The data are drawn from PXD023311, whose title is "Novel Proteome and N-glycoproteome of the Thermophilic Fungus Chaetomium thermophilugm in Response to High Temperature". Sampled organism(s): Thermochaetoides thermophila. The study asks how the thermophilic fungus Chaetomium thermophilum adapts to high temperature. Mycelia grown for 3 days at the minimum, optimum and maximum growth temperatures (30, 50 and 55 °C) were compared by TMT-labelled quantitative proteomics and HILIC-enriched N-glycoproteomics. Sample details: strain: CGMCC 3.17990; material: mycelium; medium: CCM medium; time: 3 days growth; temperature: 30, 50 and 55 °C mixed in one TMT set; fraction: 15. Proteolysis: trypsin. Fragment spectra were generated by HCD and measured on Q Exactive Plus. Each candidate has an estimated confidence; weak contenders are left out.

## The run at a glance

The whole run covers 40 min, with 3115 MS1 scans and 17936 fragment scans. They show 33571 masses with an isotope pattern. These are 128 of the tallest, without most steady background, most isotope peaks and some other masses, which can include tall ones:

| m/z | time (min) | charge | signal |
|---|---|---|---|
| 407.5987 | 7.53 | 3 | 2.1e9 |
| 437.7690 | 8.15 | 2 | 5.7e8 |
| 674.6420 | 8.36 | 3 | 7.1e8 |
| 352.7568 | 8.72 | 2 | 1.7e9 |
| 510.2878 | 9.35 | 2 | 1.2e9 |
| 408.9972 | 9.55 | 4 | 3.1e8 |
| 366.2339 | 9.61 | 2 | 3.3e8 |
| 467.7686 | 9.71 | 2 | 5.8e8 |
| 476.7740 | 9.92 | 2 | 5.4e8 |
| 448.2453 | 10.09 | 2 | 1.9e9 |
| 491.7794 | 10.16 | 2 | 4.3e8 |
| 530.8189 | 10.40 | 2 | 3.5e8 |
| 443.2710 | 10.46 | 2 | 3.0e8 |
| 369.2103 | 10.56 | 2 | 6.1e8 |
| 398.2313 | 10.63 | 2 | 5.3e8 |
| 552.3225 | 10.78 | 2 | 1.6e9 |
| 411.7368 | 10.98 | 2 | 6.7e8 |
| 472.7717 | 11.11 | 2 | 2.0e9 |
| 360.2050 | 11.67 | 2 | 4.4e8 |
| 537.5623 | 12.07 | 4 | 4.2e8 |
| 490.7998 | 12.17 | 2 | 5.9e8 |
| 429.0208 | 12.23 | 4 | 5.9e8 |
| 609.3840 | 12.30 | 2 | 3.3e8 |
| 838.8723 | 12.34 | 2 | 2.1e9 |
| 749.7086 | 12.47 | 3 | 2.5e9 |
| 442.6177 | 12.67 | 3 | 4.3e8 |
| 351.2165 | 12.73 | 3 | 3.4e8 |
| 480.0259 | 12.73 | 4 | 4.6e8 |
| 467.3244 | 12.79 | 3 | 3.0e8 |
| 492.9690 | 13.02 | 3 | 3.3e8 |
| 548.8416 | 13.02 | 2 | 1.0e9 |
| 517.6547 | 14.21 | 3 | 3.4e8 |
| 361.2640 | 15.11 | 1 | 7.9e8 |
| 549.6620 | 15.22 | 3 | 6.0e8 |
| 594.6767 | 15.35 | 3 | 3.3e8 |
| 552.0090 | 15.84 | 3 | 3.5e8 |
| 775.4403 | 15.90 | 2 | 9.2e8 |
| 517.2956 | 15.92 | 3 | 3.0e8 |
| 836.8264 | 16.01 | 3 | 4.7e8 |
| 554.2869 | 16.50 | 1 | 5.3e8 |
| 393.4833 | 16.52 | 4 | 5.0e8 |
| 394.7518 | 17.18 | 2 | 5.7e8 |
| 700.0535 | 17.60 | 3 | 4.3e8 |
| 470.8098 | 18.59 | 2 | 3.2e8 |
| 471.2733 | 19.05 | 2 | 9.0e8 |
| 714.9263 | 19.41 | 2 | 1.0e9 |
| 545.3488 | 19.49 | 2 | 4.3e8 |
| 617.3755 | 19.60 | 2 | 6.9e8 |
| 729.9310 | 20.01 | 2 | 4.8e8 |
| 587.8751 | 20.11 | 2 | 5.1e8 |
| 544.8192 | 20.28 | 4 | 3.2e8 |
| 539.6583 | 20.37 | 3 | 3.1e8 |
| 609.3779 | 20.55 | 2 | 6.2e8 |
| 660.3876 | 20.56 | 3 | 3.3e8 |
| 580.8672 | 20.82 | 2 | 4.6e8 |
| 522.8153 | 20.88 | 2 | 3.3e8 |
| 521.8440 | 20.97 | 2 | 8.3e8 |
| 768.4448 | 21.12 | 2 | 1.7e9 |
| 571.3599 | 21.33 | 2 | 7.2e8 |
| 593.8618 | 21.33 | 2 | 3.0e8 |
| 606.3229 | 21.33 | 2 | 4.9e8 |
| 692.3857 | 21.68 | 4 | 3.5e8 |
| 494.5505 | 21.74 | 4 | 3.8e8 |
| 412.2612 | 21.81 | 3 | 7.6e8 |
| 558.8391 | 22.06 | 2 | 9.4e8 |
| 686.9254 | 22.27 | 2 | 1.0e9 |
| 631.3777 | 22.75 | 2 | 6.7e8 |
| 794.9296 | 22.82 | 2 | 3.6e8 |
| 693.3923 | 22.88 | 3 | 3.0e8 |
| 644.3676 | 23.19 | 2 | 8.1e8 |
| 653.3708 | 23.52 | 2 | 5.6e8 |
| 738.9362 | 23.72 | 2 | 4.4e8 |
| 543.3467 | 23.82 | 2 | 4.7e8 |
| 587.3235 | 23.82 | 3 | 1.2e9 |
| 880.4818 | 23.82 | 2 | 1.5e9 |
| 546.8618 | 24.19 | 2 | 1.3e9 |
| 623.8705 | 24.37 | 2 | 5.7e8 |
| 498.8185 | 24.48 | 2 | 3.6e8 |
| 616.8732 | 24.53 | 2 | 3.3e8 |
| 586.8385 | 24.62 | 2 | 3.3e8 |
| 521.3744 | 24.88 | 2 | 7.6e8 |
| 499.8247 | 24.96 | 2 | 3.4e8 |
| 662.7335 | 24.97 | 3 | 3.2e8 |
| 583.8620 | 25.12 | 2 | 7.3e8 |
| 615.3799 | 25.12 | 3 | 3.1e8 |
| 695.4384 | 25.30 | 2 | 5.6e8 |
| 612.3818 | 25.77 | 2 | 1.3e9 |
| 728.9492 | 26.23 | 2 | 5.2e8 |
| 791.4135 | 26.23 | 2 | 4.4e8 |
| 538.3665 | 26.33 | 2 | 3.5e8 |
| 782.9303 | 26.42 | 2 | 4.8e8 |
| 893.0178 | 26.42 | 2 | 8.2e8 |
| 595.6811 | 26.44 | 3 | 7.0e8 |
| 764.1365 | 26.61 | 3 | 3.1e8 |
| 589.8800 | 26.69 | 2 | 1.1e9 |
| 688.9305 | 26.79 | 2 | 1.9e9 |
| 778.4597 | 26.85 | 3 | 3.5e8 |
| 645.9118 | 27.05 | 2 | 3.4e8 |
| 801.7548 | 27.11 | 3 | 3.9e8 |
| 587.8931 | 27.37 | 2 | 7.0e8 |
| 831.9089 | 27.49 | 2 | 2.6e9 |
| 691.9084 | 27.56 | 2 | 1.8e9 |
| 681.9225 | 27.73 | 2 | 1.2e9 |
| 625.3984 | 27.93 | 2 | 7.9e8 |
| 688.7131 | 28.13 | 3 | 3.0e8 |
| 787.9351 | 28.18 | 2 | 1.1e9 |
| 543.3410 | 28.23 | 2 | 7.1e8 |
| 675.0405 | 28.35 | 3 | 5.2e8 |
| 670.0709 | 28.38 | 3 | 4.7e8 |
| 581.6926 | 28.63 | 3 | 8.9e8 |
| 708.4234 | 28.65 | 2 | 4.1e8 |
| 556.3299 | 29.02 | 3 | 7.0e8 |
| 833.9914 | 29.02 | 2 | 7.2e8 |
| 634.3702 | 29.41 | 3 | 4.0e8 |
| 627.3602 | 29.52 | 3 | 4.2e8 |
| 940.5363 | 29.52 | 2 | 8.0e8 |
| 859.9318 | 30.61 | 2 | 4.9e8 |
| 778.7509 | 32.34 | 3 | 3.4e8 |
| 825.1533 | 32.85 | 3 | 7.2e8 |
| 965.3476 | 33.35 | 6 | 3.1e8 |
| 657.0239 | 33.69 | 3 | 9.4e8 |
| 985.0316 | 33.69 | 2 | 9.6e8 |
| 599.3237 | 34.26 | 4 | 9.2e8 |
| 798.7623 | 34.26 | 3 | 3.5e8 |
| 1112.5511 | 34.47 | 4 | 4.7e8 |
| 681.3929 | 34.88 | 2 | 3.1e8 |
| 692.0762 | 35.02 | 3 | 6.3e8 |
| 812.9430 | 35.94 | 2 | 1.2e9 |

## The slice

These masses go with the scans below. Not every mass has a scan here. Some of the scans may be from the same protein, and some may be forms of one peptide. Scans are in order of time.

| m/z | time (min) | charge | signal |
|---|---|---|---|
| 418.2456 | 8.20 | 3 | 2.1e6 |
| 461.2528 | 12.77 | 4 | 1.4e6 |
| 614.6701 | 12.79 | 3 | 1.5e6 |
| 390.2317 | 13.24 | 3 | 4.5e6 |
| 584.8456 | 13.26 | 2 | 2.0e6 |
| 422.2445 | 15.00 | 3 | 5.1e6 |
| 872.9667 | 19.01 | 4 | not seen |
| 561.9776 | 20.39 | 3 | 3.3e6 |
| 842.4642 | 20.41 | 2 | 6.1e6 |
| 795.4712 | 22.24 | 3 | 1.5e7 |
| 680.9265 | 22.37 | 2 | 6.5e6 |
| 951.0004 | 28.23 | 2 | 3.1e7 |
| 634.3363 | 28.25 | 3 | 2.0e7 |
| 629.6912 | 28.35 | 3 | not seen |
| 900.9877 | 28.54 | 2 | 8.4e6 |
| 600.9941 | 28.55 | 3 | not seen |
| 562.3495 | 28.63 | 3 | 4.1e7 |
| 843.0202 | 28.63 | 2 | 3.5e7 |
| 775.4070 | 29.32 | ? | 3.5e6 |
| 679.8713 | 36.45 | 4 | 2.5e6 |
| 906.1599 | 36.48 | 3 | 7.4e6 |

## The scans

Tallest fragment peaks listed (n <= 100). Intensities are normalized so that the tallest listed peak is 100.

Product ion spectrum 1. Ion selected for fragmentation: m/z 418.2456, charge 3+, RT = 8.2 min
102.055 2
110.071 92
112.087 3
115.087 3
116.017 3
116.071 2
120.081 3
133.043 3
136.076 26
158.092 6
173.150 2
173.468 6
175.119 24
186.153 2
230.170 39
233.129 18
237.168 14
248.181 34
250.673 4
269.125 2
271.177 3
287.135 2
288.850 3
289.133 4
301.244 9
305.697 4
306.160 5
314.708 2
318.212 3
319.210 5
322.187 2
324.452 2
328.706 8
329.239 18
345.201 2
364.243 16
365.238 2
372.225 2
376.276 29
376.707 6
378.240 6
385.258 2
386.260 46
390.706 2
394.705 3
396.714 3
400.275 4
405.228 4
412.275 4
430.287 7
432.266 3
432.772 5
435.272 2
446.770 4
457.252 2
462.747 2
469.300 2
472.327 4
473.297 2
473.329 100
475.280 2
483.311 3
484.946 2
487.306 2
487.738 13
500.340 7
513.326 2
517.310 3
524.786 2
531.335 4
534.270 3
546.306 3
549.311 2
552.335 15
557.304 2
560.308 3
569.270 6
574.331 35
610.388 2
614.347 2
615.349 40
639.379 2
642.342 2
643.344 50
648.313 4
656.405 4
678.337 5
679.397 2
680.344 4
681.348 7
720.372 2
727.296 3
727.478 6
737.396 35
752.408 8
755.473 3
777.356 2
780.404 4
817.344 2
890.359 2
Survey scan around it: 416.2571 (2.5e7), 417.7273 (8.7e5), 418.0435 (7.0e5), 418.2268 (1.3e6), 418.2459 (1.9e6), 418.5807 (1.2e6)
Suggested sequence: (tmt)-VGPC(cam)HPK(tmt)
Conf.: secure, 99%
Annotation: 110.071 -> H immonium, 133.043 -> C(cam) immonium, 230.170 -> intact tag, 237.168 -> y2²⁺, 301.244 -> a1, 305.697 -> y3²⁺, 329.239 -> b1, 376.276 -> y1, 386.260 -> b2, 390.706 -> b5²⁺, 462.747 -> y6²⁺, 473.329 -> y2, 483.311 -> b3, 610.388 -> y3, 615.349 -> a4, 643.344 -> b4, 752.408 -> y4-H2O, 780.404 -> b5

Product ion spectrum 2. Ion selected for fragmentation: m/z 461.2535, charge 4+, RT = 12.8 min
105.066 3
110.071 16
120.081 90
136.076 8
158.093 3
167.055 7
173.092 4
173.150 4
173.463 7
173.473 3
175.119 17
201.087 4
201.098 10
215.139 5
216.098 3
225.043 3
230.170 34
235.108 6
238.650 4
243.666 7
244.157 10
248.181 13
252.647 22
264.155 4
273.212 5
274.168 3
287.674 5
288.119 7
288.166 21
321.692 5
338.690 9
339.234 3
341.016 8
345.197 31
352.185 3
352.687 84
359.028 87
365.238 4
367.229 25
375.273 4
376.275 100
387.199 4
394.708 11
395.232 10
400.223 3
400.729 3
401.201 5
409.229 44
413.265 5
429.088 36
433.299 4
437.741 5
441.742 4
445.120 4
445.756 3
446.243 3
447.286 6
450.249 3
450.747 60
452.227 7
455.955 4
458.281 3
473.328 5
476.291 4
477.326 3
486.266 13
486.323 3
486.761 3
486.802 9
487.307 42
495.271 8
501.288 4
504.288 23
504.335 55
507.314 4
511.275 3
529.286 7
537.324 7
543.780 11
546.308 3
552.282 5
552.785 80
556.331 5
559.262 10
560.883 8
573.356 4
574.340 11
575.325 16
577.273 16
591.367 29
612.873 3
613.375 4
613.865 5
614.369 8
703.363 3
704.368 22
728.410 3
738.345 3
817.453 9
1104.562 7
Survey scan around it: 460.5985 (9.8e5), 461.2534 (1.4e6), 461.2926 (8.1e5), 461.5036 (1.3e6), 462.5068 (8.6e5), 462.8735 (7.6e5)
Suggested sequence: (tmt)-HHAELTADFSQK(tmt)
Conf.: secure, 99%
Annotation: 110.071 -> H immonium, 120.081 -> F immonium, 173.092 -> internal-TA, 201.087 -> internal-AE, 215.139 -> internal-LT, 216.098 -> internal-SQ, 230.170 -> intact tag, 235.108 -> internal-FS, 244.157 -> y2-NH3²⁺, 252.647 -> b2²⁺, 287.674 -> y3-NH3²⁺, 288.119 -> internal-TAD, 288.166 -> b3²⁺, 339.234 -> a1, 352.687 -> b4²⁺, 367.229 -> b1, 376.275 -> y1, 400.223 -> b5-H2O²⁺, 401.201 -> internal-LTAD, 409.229 -> b5²⁺, 450.747 -> b6-H2O²⁺, 476.291 -> a2, 486.266 -> b7-H2O²⁺, 486.323 -> y2-H2O, 487.307 -> y2-NH3, 495.271 -> b7²⁺, 504.288 -> b2, 504.335 -> y2, 543.780 -> b8-H2O²⁺, 552.785 -> b8²⁺, 573.356 -> y3-H2O, 574.340 -> y3-NH3, 575.325 -> b3, 591.367 -> y3, 704.368 -> b4, 817.453 -> b5, 1104.562 -> b8

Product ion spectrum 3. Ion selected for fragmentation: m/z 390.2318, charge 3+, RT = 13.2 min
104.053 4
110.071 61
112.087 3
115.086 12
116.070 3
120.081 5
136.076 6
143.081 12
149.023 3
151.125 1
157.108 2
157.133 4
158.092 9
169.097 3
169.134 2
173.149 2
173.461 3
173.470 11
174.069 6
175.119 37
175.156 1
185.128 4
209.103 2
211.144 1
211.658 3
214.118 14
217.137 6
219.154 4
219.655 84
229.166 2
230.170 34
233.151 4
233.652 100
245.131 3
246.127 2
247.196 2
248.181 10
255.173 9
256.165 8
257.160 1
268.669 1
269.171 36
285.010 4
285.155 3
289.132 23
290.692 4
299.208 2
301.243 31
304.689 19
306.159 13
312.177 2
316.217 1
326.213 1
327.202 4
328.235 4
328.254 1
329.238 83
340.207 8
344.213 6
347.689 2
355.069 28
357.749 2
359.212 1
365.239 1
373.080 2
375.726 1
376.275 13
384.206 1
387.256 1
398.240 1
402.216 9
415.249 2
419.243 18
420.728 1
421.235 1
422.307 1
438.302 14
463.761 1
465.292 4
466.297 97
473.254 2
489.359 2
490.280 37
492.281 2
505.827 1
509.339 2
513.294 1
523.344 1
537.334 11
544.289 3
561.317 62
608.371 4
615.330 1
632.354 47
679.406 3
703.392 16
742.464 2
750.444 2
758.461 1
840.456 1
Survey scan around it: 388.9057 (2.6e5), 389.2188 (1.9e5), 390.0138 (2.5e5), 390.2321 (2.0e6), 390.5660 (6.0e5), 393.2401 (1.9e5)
Suggested sequence: (tmt)-VHAAAALMR
Conf.: secure, 99%
Annotation: 104.053 -> M immonium, 110.071 -> H immonium, 112.087 -> R-NH3 immonium, 115.086 -> internal-AA-CO, 143.081 -> internal-AA, 157.108 -> y1-H2O, 157.133 -> internal-AL-CO, 158.092 -> y1-NH3, 175.119 -> y1, 185.128 -> internal-AL, 209.103 -> internal-HA, 214.118 -> internal-AAA, 217.137 -> internal-LM-CO, 230.170 -> intact tag, 233.652 -> b2²⁺, 245.131 -> internal-LM, 256.165 -> internal-AAL, 269.171 -> b3²⁺, 285.155 -> internal-AAAA, 289.132 -> y2-NH3, 301.243 -> a1, 304.689 -> b4²⁺, 306.159 -> y2, 327.202 -> internal-AAAL, 329.238 -> b1, 340.207 -> b5²⁺, 375.726 -> b6²⁺, 402.216 -> y3-NH3, 419.243 -> y3, 420.728 -> y8²⁺, 438.302 -> a2, 466.297 -> b2, 473.254 -> y4-NH3, 490.280 -> y4, 509.339 -> a3, 537.334 -> b3, 544.289 -> y5-NH3, 561.317 -> y5, 608.371 -> b4, 615.330 -> y6-NH3, 632.354 -> y6, 679.406 -> b5, 703.392 -> y7, 750.444 -> b6, 840.456 -> y8

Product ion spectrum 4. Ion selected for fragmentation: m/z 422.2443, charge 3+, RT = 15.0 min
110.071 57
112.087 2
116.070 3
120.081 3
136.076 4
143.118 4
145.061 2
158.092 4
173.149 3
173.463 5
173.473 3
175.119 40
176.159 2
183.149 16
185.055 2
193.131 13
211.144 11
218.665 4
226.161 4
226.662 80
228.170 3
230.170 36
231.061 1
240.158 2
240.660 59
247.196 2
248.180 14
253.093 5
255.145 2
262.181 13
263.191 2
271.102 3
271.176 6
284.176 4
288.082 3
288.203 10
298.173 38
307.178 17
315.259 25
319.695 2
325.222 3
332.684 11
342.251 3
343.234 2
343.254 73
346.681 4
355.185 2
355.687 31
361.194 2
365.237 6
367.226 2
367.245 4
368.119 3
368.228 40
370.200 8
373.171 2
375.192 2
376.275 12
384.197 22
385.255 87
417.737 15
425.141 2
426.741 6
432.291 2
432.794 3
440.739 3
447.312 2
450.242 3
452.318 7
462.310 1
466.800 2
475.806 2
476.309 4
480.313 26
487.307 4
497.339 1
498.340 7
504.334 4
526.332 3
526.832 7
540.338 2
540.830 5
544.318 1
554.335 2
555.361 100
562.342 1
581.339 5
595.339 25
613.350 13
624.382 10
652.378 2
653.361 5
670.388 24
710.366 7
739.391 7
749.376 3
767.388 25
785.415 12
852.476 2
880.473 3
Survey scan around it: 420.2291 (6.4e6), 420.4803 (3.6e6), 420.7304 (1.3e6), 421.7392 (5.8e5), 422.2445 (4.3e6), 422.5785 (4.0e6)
Suggested sequence: (tmt)-LHDN(deam)GIPIR
Conf.: secure, 99%
Annotation: 110.071 -> H immonium, 112.087 -> R-NH3 immonium, 158.092 -> y1-NH3, 175.119 -> y1, 183.149 -> internal-IP-CO, 193.131 -> y3²⁺, 211.144 -> internal-IP, 230.170 -> intact tag, 231.061 -> internal-DN(deam), 240.660 -> b2²⁺, 253.093 -> internal-HD, 271.176 -> y2-NH3, 288.082 -> internal-DN(deam)G, 288.203 -> y2, 298.173 -> b3²⁺, 315.259 -> a1, 343.254 -> b1, 346.681 -> b4-H2O²⁺, 355.687 -> b4²⁺, 367.245 -> y3-H2O, 368.119 -> internal-HDN(deam), 368.228 -> y3-NH3, 375.192 -> b5-H2O²⁺, 384.197 -> b5²⁺, 385.255 -> y3, 425.141 -> internal-HDN(deam)G, 440.739 -> b6²⁺, 452.318 -> a2, 480.313 -> b2, 498.340 -> y4, 555.361 -> y5, 595.339 -> b3, 653.361 -> y6-NH3, 670.388 -> y6, 710.366 -> b4, 739.391 -> a5, 749.376 -> b5-H2O, 767.388 -> b5, 785.415 -> y7, 852.476 -> a6, 880.473 -> b6

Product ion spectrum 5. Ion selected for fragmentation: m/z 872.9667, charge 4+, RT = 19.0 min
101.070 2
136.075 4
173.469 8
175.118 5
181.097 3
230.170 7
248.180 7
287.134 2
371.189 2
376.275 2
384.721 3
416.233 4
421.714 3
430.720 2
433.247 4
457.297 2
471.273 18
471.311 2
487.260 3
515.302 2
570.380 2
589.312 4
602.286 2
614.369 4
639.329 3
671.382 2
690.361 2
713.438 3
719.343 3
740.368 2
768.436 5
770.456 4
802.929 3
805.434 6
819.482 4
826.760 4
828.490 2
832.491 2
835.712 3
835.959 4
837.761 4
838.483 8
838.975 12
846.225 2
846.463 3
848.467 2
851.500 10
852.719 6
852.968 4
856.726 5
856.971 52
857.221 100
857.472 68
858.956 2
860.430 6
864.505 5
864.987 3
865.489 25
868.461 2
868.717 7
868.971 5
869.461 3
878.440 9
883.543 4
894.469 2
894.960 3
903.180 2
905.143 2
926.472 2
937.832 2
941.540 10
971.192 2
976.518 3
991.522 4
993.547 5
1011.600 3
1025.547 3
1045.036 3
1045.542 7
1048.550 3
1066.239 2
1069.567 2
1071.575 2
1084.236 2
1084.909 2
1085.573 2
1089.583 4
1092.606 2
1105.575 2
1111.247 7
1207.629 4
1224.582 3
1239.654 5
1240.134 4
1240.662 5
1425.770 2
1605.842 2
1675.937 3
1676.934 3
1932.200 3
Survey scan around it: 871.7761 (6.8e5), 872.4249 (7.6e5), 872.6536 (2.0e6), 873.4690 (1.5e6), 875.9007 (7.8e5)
Suggested sequence: (tmt)-ADVVVGLQPGK(tmt)DEELK(tmt)QM(ox)EGGGGTSGAR
Conf.: favoured, 75%
Annotation: 101.070 -> Q immonium, 175.118 -> y1, 230.170 -> intact tag, 416.233 -> b2, 515.302 -> b3, 614.369 -> b4, 713.438 -> b5, 719.343 -> y9, 770.456 -> b6, 819.482 -> b12²⁺, 826.760 -> y20³⁺, 856.971 -> p-CH4SO⁴⁺, 857.221 -> p-CH4SO⁴⁺ M+1, 857.472 -> p-CH4SO⁴⁺ M+2, 868.461 -> p-H2O⁴⁺, 868.717 -> p-NH3⁴⁺, 868.971 -> p-NH3⁴⁺ M+1, 883.543 -> b7, 1011.600 -> b8, 1105.575 -> b27³⁺

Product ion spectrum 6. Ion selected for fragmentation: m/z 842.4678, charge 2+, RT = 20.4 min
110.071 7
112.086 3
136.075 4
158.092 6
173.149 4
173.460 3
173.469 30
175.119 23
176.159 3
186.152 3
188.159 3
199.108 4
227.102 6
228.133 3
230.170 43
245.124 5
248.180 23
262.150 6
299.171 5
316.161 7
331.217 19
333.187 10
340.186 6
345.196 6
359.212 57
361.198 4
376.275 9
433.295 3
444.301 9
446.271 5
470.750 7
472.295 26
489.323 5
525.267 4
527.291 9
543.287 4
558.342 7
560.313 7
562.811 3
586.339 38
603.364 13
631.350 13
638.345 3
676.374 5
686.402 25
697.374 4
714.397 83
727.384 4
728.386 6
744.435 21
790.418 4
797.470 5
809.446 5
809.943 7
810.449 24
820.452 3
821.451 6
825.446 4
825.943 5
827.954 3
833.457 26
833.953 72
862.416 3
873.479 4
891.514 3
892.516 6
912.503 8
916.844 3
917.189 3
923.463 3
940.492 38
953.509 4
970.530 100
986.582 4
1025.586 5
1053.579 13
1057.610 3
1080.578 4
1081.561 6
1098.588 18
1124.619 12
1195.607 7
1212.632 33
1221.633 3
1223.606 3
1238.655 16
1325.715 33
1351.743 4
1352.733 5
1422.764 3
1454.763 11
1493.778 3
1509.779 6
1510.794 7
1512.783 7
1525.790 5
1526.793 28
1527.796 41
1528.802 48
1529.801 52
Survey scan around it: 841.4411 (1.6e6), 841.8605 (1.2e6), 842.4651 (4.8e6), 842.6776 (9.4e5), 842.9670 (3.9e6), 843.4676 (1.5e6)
Suggested sequence: (tmt)-ELNQPEIANIASR
Conf.: secure, 99%
Annotation: 112.086 -> R-NH3 immonium, 158.092 -> y1-NH3, 175.119 -> y1, 199.108 -> internal-PE-CO, 227.102 -> internal-PE, 228.133 -> internal-LN, 230.170 -> intact tag, 245.124 -> y2-NH3, 262.150 -> y2, 299.171 -> internal-IAN, 316.161 -> y3-NH3, 331.217 -> a1, 333.187 -> y3, 340.186 -> internal-PEI, 359.212 -> b1, 444.301 -> a2, 446.271 -> y4, 472.295 -> b2, 525.267 -> internal-PEIAN, 543.287 -> y5-NH3, 558.342 -> a3, 560.313 -> y5, 586.339 -> b3, 631.350 -> y6, 686.402 -> a4, 697.374 -> b4-NH3, 714.397 -> b4, 744.435 -> y7, 833.457 -> p-H2O²⁺, 833.953 -> p-NH3²⁺, 873.479 -> y8, 912.503 -> a6, 923.463 -> b6-NH3, 940.492 -> b6, 953.509 -> y9-NH3, 970.530 -> y9, 1025.586 -> a7, 1053.579 -> b7, 1080.578 -> y10-H2O, 1081.561 -> y10-NH3, 1098.588 -> y10, 1124.619 -> b8, 1195.607 -> y11-NH3, 1212.632 -> y11, 1221.633 -> b9-NH3, 1238.655 -> b9, 1325.715 -> y12, 1351.743 -> b10, 1422.764 -> b11

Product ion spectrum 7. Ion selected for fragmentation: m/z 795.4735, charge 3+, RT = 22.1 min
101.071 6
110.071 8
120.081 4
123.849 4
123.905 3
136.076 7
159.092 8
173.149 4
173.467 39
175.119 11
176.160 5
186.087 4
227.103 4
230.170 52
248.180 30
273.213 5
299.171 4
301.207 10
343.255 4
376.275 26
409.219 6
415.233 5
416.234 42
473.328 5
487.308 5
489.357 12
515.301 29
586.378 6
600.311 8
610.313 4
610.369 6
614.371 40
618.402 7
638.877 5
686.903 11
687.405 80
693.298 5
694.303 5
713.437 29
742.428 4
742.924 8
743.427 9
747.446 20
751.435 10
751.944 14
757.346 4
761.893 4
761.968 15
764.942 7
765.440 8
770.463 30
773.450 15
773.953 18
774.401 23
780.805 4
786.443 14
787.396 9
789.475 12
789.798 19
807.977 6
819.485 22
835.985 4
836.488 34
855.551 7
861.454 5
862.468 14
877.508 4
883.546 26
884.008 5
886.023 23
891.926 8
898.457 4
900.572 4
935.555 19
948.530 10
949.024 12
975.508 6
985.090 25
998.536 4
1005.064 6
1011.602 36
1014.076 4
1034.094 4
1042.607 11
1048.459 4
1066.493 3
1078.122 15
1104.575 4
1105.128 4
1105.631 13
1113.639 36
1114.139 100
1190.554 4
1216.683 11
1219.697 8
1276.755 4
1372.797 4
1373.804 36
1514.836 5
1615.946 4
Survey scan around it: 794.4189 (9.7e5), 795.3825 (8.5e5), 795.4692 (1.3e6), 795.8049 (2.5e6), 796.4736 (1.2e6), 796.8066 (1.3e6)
Suggested sequence: (tmt)-ADVVVGLQPGK(tmt)DEELK(tmt)
Conf.: secure, 99%
Annotation: 101.071 -> Q immonium, 230.170 -> intact tag, 273.213 -> a1, 299.171 -> internal-GLQ, 301.207 -> b1, 376.275 -> y1, 416.234 -> b2, 487.308 -> a3, 489.357 -> y2, 515.301 -> b3, 586.378 -> a4, 610.369 -> y6²⁺, 614.371 -> b4, 618.402 -> y3, 638.877 -> y7²⁺, 687.405 -> y8²⁺, 713.437 -> b5, 742.428 -> y9-H2O²⁺, 742.924 -> y9-NH3²⁺, 743.427 -> y9-NH3²⁺ M+1, 747.446 -> y4, 751.435 -> y9²⁺, 761.968 -> b11²⁺, 770.463 -> b6, 789.475 -> p-H2O³⁺, 789.798 -> p-NH3³⁺, 807.977 -> y10²⁺, 819.485 -> b12²⁺, 836.488 -> y11²⁺, 855.551 -> a7, 862.468 -> y5, 877.508 -> y12-NH3²⁺, 883.546 -> b7, 884.008 -> b13²⁺, 886.023 -> y12²⁺, 935.555 -> y13²⁺, 948.530 -> b14²⁺, 949.024 -> b14²⁺ M+1, 985.090 -> y14²⁺, 1005.064 -> b15²⁺, 1011.602 -> b8, 1034.094 -> y15-NH3²⁺, 1042.607 -> y15²⁺, 1276.755 -> y7, 1373.804 -> y8

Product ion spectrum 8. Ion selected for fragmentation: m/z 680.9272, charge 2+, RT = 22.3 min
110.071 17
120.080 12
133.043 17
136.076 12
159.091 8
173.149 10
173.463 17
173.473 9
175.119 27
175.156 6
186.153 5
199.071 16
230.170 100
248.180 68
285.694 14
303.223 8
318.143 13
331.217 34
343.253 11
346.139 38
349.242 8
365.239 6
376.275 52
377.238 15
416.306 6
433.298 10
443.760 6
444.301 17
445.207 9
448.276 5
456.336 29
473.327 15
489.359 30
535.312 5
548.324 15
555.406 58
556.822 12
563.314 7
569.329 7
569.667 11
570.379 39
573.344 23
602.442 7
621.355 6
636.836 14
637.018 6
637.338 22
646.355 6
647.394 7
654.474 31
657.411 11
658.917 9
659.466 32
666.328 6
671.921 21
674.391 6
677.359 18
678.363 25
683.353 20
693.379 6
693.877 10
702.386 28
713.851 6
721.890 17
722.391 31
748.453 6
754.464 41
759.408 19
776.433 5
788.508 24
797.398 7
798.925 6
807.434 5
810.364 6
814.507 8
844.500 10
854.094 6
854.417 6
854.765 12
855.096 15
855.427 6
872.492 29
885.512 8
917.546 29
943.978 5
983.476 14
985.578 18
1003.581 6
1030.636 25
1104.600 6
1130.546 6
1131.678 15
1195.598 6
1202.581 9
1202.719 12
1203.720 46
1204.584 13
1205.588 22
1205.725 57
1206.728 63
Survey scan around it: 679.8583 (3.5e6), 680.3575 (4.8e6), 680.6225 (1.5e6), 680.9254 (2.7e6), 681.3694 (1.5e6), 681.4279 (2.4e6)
Suggested sequence: (tmt)-TIEEGILK(tmt)
Conf.: secure, 99%
Annotation: 230.170 -> intact tag, 303.223 -> a1, 331.217 -> b1, 376.275 -> y1, 416.306 -> a2, 444.301 -> b2, 489.359 -> y2, 573.344 -> b3, 602.442 -> y3, 659.466 -> y4, 671.921 -> p-H2O²⁺, 674.391 -> a4, 702.386 -> b4, 759.408 -> b5, 788.508 -> y5, 844.500 -> a6, 872.492 -> b6, 917.546 -> y6, 985.578 -> b7, 1030.636 -> y7

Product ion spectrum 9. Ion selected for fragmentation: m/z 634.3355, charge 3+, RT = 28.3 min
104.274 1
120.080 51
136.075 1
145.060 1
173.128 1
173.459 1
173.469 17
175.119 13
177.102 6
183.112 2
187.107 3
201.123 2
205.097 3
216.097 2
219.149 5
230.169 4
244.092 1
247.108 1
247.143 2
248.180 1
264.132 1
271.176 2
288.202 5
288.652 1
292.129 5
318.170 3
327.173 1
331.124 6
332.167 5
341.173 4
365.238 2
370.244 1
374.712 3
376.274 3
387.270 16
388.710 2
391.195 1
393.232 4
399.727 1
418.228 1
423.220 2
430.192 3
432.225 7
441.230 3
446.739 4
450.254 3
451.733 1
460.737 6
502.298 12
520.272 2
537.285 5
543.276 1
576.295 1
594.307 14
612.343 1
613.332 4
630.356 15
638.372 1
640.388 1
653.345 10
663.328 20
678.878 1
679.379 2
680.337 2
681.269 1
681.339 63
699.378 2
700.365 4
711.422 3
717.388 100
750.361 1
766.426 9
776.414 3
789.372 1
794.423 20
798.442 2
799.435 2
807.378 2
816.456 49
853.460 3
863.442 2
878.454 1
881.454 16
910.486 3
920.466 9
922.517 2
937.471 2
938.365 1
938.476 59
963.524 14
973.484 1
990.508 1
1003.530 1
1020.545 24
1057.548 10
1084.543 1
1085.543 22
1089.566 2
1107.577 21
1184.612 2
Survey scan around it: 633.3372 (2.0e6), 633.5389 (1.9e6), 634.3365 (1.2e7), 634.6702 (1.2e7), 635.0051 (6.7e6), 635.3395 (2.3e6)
Suggested sequence: (tmt)-YGSGSLSGFVSQDVLR
Conf.: secure, 99%
Annotation: 120.080 -> F immonium, 136.075 -> Y immonium, 145.060 -> internal-GS, 173.128 -> internal-SL-CO, 175.119 -> y1, 177.102 -> internal-GF-CO, 183.112 -> internal-SL-H2O, 187.107 -> internal-VS, 201.123 -> internal-SL, 205.097 -> internal-GF, 216.097 -> internal-SQ, 219.149 -> internal-FV-CO, 230.169 -> intact tag, 244.092 -> internal-QD, 247.143 -> internal-FV, 271.176 -> y2-NH3, 288.202 -> y2, 292.129 -> internal-SGF, 331.124 -> internal-SQD, 365.238 -> a1, 370.244 -> y3-NH3, 387.270 -> y3, 391.195 -> internal-SGFV, 393.232 -> b1, 399.727 -> y7-H2O²⁺, 430.192 -> internal-VSQD, 450.254 -> b2, 502.298 -> y4, 537.285 -> b3, 576.295 -> b4-H2O, 594.307 -> b4, 612.343 -> y5-H2O, 613.332 -> y5-NH3, 630.356 -> y5, 653.345 -> a5, 663.328 -> b5-H2O, 681.339 -> b5, 699.378 -> y6-H2O, 700.365 -> y6-NH3, 717.388 -> y6, 766.426 -> a6, 776.414 -> b6-H2O, 794.423 -> b6, 798.442 -> y7-H2O, 799.435 -> y7-NH3, 816.456 -> y7, 853.460 -> a7, 863.442 -> b7-H2O, 881.454 -> b7, 910.486 -> a8, 920.466 -> b8-H2O, 938.476 -> b8, 963.524 -> y8, 1020.545 -> y9, 1057.548 -> a9, 1085.543 -> b9, 1089.566 -> y10-H2O, 1107.577 -> y10, 1184.612 -> b10

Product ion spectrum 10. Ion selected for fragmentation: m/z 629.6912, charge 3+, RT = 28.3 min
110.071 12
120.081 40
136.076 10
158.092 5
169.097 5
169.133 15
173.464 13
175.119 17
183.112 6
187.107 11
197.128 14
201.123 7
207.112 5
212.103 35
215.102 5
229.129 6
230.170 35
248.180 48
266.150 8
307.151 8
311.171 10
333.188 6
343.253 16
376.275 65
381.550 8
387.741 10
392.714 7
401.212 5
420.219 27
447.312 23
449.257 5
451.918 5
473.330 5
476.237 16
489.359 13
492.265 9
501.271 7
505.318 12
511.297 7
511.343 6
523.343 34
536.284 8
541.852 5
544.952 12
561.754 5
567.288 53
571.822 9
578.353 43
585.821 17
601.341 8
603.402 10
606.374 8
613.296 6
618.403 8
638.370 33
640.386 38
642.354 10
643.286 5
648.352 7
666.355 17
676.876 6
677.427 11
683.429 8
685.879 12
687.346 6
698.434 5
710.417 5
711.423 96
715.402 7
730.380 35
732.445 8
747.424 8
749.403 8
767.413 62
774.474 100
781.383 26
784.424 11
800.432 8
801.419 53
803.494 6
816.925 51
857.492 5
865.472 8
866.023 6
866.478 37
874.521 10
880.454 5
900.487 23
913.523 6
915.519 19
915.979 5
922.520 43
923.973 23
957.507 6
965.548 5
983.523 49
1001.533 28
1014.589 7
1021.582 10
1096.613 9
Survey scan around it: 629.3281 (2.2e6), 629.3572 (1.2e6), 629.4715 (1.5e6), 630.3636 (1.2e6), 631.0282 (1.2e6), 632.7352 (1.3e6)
Suggested sequence: (tmt)-LPAEAPNVVEDFK(tmt)
Conf.: secure, 99%
Annotation: 120.081 -> F immonium, 230.170 -> intact tag, 311.171 -> internal-PNV, 343.253 -> b1, 376.275 -> y1, 511.343 -> b3, 523.343 -> y2, 638.370 -> y3, 640.386 -> b4, 683.429 -> a5, 711.423 -> b5, 749.403 -> y4-H2O, 767.413 -> y4, 866.478 -> y5, 922.520 -> b7, 965.548 -> y6, 1021.582 -> b8

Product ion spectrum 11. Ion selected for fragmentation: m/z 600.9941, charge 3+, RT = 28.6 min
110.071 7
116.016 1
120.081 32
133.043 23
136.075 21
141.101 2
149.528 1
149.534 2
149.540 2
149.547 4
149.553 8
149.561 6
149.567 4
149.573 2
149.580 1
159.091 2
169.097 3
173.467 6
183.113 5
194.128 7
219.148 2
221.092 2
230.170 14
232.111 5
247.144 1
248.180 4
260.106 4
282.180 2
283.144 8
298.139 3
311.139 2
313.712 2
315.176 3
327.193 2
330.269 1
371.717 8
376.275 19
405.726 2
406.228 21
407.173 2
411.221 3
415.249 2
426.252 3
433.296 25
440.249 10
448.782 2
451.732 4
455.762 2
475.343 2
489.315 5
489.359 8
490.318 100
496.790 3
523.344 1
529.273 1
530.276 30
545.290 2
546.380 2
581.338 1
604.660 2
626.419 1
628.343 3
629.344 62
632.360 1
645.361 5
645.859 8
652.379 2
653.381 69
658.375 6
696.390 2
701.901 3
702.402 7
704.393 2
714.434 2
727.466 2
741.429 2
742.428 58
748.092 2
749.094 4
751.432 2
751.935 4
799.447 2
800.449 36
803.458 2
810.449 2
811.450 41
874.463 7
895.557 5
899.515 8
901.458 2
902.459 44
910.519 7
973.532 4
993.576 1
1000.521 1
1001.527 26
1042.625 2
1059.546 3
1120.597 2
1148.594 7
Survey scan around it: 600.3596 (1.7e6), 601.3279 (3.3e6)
Suggested sequence: (tmt)-NADVIC(cam)VFYGGK(tmt)
Conf.: secure, 99%
Annotation: 120.081 -> F immonium, 133.043 -> C(cam) immonium, 136.075 -> Y immonium, 219.148 -> internal-VF-CO, 221.092 -> internal-YG, 230.170 -> intact tag, 232.111 -> internal-C(cam)V-CO, 247.144 -> internal-VF, 260.106 -> internal-C(cam)V, 283.144 -> internal-FY-CO, 311.139 -> internal-FY, 327.193 -> y4²⁺, 376.275 -> y1, 407.173 -> internal-C(cam)VF, 415.249 -> b2, 433.296 -> y2, 490.318 -> y3, 530.276 -> b3, 629.344 -> b4, 653.381 -> y4, 714.434 -> a5, 742.428 -> b5, 800.449 -> y5, 874.463 -> a6, 899.515 -> y6, 902.459 -> b6, 973.532 -> a7, 1001.527 -> b7, 1059.546 -> y7, 1120.597 -> a8, 1148.594 -> b8

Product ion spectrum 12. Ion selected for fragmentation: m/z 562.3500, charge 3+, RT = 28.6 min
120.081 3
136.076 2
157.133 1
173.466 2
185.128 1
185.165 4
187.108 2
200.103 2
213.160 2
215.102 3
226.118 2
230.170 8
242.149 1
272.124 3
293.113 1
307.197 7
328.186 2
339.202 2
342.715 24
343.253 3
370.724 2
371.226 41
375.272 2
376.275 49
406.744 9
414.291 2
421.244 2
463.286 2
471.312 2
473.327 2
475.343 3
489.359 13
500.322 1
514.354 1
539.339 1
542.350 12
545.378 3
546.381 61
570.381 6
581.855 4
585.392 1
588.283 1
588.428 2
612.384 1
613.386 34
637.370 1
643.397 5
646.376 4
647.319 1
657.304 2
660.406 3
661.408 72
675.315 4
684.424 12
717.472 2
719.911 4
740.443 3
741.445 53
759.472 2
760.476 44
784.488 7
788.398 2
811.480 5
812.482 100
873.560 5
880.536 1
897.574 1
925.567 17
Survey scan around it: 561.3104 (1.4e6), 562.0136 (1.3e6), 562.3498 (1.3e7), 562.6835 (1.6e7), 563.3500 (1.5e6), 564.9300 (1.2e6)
Suggested sequence: (tmt)-IAGAAAGAIVDGLK(tmt)
Conf.: secure, 99%
Annotation: 157.133 -> internal-AI-CO, 185.128 -> internal-AI, 185.165 -> internal-IV-CO, 187.108 -> internal-VD-CO, 200.103 -> internal-AGA, 213.160 -> internal-IV, 215.102 -> internal-VD, 230.170 -> intact tag, 242.149 -> internal-GAI, 272.124 -> internal-VDG, 328.186 -> internal-IVD, 343.253 -> b1, 376.275 -> y1, 414.291 -> b2, 471.312 -> b3, 489.359 -> y2, 514.354 -> a4, 542.350 -> b4, 546.381 -> y3, 585.392 -> a5, 613.386 -> b5, 643.397 -> y4-H2O, 661.408 -> y4, 684.424 -> b6, 741.445 -> b7, 760.476 -> y5, 784.488 -> a8, 812.482 -> b8, 873.560 -> y6, 897.574 -> a9, 925.567 -> b9

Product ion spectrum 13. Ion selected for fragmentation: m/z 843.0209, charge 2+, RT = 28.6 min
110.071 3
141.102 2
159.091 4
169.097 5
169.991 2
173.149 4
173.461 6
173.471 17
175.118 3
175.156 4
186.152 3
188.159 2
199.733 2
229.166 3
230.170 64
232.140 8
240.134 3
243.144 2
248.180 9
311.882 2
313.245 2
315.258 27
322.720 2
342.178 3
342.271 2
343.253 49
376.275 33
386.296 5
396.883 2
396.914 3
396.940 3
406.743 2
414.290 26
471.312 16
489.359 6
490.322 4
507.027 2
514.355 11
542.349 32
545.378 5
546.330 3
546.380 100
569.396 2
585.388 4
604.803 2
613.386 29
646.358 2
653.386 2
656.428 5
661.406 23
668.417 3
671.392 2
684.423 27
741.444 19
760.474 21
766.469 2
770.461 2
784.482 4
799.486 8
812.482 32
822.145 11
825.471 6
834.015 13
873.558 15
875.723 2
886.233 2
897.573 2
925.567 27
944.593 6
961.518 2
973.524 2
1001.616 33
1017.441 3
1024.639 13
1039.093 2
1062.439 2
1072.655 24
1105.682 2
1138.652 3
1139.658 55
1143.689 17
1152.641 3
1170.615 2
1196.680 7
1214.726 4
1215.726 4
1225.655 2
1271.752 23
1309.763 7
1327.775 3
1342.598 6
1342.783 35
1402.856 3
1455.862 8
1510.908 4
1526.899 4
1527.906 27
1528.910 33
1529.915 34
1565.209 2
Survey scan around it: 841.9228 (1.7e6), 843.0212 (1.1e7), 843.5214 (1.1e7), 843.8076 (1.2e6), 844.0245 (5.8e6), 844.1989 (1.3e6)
The same neutral mass as scan 12, in a different charge state and at about the same time. Shared peaks include that scan's b8, b9, y1, y2, y3, y4, y5 and y6.
Suggested sequence: (tmt)-IAGAAAGAIVDGLK(tmt)
Conf.: secure, 99%
Annotation: 230.170 -> intact tag, 315.258 -> a1, 343.253 -> b1, 376.275 -> y1, 386.296 -> a2, 414.290 -> b2, 471.312 -> b3, 489.359 -> y2, 514.355 -> a4, 542.349 -> b4, 546.380 -> y3, 585.388 -> a5, 613.386 -> b5, 656.428 -> a6, 661.406 -> y4, 684.423 -> b6, 741.444 -> b7, 760.474 -> y5, 784.482 -> a8, 812.482 -> b8, 834.015 -> p-H2O²⁺, 873.558 -> y6, 897.573 -> a9, 925.567 -> b9, 944.593 -> y7, 1001.616 -> y8, 1024.639 -> b10, 1072.655 -> y9, 1139.658 -> b11, 1143.689 -> y10, 1196.680 -> b12, 1214.726 -> y11, 1215.726 -> y11 M+1, 1271.752 -> y12, 1309.763 -> b13, 1342.783 -> y13

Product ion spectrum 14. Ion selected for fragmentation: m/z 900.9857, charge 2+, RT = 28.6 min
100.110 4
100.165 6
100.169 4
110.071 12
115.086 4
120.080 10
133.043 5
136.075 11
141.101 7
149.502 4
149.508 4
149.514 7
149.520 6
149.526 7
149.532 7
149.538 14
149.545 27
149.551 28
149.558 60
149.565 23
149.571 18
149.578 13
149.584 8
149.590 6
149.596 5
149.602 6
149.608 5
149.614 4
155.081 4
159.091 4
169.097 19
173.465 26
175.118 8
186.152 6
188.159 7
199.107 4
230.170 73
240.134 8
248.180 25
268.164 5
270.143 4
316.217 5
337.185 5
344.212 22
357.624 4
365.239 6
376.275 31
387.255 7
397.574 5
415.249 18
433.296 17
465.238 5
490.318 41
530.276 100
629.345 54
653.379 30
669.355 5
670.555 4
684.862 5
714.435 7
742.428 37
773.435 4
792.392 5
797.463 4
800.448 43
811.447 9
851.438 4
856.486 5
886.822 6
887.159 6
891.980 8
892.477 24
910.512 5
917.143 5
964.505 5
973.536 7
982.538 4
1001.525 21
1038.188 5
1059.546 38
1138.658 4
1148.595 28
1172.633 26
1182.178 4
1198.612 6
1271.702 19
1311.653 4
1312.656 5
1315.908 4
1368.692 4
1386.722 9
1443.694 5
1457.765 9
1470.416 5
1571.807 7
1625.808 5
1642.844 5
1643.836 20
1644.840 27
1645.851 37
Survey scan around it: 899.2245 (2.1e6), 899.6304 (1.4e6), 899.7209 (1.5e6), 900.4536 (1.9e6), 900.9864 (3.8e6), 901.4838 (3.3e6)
The same neutral mass as scan 11, in a different charge state and at about the same time. Shared peaks include scan 11's b7, b8, y1, y2, y3, y4, y5 and y7.
Suggested sequence: (tmt)-NADVIC(cam)VFYGGK(tmt)
Conf.: secure, 99%
Annotation: 120.080 -> F immonium, 133.043 -> C(cam) immonium, 136.075 -> Y immonium, 230.170 -> intact tag, 316.217 -> a1, 344.212 -> b1, 376.275 -> y1, 387.255 -> a2, 415.249 -> b2, 433.296 -> y2, 490.318 -> y3, 530.276 -> b3, 629.345 -> b4, 653.379 -> y4, 684.862 -> y10-H2O²⁺, 714.435 -> a5, 742.428 -> b5, 800.448 -> y5, 891.980 -> p-H2O²⁺, 892.477 -> p-NH3²⁺, 973.536 -> a7, 1001.525 -> b7, 1059.546 -> y7, 1148.595 -> b8, 1172.633 -> y8, 1271.702 -> y9, 1311.653 -> b9, 1312.656 -> b9 M+1, 1386.722 -> y10, 1457.765 -> y11

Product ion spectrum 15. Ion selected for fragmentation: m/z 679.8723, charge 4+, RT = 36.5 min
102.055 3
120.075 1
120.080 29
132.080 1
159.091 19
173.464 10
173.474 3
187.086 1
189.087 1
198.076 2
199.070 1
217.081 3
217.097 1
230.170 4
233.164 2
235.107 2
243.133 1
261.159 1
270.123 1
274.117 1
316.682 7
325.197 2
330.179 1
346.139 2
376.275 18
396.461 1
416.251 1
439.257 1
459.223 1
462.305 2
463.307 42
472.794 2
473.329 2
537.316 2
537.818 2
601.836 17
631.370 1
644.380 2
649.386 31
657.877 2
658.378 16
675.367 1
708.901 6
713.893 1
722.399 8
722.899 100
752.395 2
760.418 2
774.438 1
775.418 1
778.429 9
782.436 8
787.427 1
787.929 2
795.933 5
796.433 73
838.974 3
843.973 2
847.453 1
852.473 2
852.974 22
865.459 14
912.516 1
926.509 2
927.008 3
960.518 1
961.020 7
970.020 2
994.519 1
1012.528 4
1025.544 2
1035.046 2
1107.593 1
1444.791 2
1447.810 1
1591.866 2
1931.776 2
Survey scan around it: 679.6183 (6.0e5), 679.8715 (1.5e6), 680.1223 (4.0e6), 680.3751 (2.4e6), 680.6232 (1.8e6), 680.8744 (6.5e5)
Suggested sequence: (tmt)-DK(tmt)EIEELEFLFSEWSK(tmt)
Conf.: secure, 99%
Annotation: 102.055 -> E immonium, 120.080 -> F immonium, 159.091 -> W immonium, 189.087 -> internal-SE-CO, 199.070 -> internal-SE-H2O, 217.081 -> internal-SE, 217.097 -> internal-FS-H2O, 230.170 -> intact tag, 233.164 -> internal-FL-CO, 235.107 -> internal-FS, 243.133 -> internal-EI, 261.159 -> internal-FL, 274.117 -> internal-WS, 316.682 -> y3-NH3²⁺, 325.197 -> y3²⁺, 376.275 -> y1, 416.251 -> b3²⁺, 463.307 -> y2, 472.794 -> b4²⁺, 537.316 -> b5²⁺, 537.818 -> b5²⁺ M+1, 601.836 -> b6²⁺, 631.370 -> y3-H2O, 649.386 -> y3, 658.378 -> b7²⁺, 675.367 -> p-H2O⁴⁺, 713.893 -> b8-H2O²⁺, 722.899 -> b8²⁺, 760.418 -> y4-H2O, 778.429 -> y4, 787.427 -> b9-H2O²⁺, 787.929 -> b9-H2O²⁺ M+1, 796.433 -> b9²⁺, 843.973 -> b10-H2O²⁺, 847.453 -> y5-H2O, 852.974 -> b10²⁺, 865.459 -> y5, 926.509 -> b11²⁺, 927.008 -> b11²⁺ M+1, 961.020 -> b12-H2O²⁺, 970.020 -> b12²⁺, 994.519 -> y6-H2O, 1012.528 -> y6, 1025.544 -> b13-H2O²⁺, 1107.593 -> y7-H2O, 1444.791 -> b8, 1591.866 -> b9

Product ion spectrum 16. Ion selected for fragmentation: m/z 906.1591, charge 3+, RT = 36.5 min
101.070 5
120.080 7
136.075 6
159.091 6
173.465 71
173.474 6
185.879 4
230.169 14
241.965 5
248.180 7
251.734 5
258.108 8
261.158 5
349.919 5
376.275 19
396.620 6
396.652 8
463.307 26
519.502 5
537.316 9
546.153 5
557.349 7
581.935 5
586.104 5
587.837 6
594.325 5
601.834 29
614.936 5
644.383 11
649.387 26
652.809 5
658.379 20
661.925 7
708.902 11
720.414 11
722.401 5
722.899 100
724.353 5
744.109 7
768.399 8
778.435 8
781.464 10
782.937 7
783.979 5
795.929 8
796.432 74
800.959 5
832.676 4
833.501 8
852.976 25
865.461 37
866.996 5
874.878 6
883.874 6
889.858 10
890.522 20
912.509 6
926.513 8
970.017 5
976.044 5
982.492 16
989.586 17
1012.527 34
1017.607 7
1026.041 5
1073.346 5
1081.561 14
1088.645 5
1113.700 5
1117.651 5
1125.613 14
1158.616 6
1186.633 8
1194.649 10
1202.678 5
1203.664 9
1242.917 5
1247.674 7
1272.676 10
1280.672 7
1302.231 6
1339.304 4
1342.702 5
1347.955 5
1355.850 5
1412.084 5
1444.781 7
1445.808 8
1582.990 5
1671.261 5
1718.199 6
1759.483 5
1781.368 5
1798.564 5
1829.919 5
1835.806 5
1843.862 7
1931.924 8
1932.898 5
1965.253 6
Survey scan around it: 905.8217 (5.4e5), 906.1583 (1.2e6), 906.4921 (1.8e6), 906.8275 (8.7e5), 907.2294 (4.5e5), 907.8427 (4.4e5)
The same neutral mass as scan 15, at another charge and at about the same time. Recurring here: that scan's b11²⁺, b12²⁺, y1, y2, y3, y4, y5 and y6.
Suggested sequence: (tmt)-DK(tmt)EIEELEFLFSEWSK(tmt)
Conf.: secure, 99%
Annotation: 120.080 -> F immonium, 159.091 -> W immonium, 230.169 -> intact tag, 261.158 -> internal-FL, 376.275 -> y1, 463.307 -> y2, 537.316 -> b5²⁺, 601.834 -> b6²⁺, 649.387 -> y3, 658.379 -> b7²⁺, 722.899 -> b8²⁺, 778.435 -> y4, 796.432 -> b9²⁺, 852.976 -> b10²⁺, 865.461 -> y5, 926.513 -> b11²⁺, 970.017 -> b12²⁺, 1012.527 -> y6, 1026.041 -> b13-NH3²⁺, 1125.613 -> y7, 1186.633 -> y15²⁺, 1202.678 -> b6, 1272.676 -> y8, 1444.781 -> b8

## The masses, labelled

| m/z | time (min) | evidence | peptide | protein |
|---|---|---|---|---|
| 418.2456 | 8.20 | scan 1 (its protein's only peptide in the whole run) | (tmt)-VGPC(cam)HPK(tmt) | RRM domain-containing protein (G0SBZ4) (rests on one peptide) |
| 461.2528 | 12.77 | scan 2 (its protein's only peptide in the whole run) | (tmt)-HHAELTADFSQK(tmt) | Forkhead associated domain-containing protein (G0SE75) (rests on one peptide) |
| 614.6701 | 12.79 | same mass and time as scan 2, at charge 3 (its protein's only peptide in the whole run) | (tmt)-HHAELTADFSQK(tmt) | Forkhead associated domain-containing protein (G0SE75) (rests on one peptide) |
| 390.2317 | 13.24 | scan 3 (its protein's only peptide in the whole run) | (tmt)-VHAAAALMR | Enzyme regulator-like protein (G0S0H1) (rests on one peptide) |
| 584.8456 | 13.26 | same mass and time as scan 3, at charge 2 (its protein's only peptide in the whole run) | (tmt)-VHAAAALMR | Enzyme regulator-like protein (G0S0H1) (rests on one peptide) |
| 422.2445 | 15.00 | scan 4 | (tmt)-LHDN(deam)GIPIR | Putative rho1 guanine nucleotide exchange factor (G0S1F9) |
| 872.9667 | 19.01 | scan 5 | (tmt)-ADVVVGLQPGK(tmt)DEELK(tmt)QM(ox)EGGGGTSGAR (uncertain) | Sugar phosphate phosphatase (G0SH40), if the peptide is right |
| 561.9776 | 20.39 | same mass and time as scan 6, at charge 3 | (tmt)-ELNQPEIANIASR | Putative rho1 guanine nucleotide exchange factor (G0S1F9) |
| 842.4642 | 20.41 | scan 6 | (tmt)-ELNQPEIANIASR | Putative rho1 guanine nucleotide exchange factor (G0S1F9) |
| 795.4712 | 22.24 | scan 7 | (tmt)-ADVVVGLQPGK(tmt)DEELK(tmt) | Sugar phosphate phosphatase (G0SH40) |
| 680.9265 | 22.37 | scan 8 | (tmt)-TIEEGILK(tmt) | Putative rho1 guanine nucleotide exchange factor (G0S1F9) |
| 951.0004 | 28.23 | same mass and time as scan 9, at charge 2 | (tmt)-YGSGSLSGFVSQDVLR | Aspartic-type endopeptidase-like protein (G0S288) |
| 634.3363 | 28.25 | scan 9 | (tmt)-YGSGSLSGFVSQDVLR | Aspartic-type endopeptidase-like protein (G0S288) |
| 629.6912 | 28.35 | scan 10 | (tmt)-LPAEAPNVVEDFK(tmt) | Sugar phosphate phosphatase (G0SH40) |
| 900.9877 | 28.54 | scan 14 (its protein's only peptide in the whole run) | (tmt)-NADVIC(cam)VFYGGK(tmt) | Uncharacterized protein (G0SG01) (rests on one peptide) |
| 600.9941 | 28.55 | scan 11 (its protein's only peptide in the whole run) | (tmt)-NADVIC(cam)VFYGGK(tmt) | Uncharacterized protein (G0SG01) (rests on one peptide) |
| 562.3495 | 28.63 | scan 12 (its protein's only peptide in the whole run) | (tmt)-IAGAAAGAIVDGLK(tmt) | Uncharacterized protein (G0SF23) (rests on one peptide) |
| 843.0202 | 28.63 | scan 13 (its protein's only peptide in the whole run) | (tmt)-IAGAAAGAIVDGLK(tmt) | Uncharacterized protein (G0SF23) (rests on one peptide) |
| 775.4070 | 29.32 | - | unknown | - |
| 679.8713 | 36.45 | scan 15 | (tmt)-DK(tmt)EIEELEFLFSEWSK(tmt) | Sugar phosphate phosphatase (G0SH40) |
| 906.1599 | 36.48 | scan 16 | (tmt)-DK(tmt)EIEELEFLFSEWSK(tmt) | Sugar phosphate phosphatase (G0SH40) |

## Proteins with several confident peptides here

- Scans 4, 6 and 8: 3 peptides of Putative rho1 guanine nucleotide exchange factor (CTHT_0013450, G0S1F9, Chaetomium thermophilum). These scans cover residues 809-816, 888-896 and 1582-1594 of its 1742 residues.
- Scans 7, 10, 15 and 16: 3 peptides of Sugar phosphate phosphatase (CTHT_0068600, G0SH40, Chaetomium thermophilum). These scans cover residues 329-344, 368-380 and 431-446 of its 475 residues. Scan 5 may belong here too.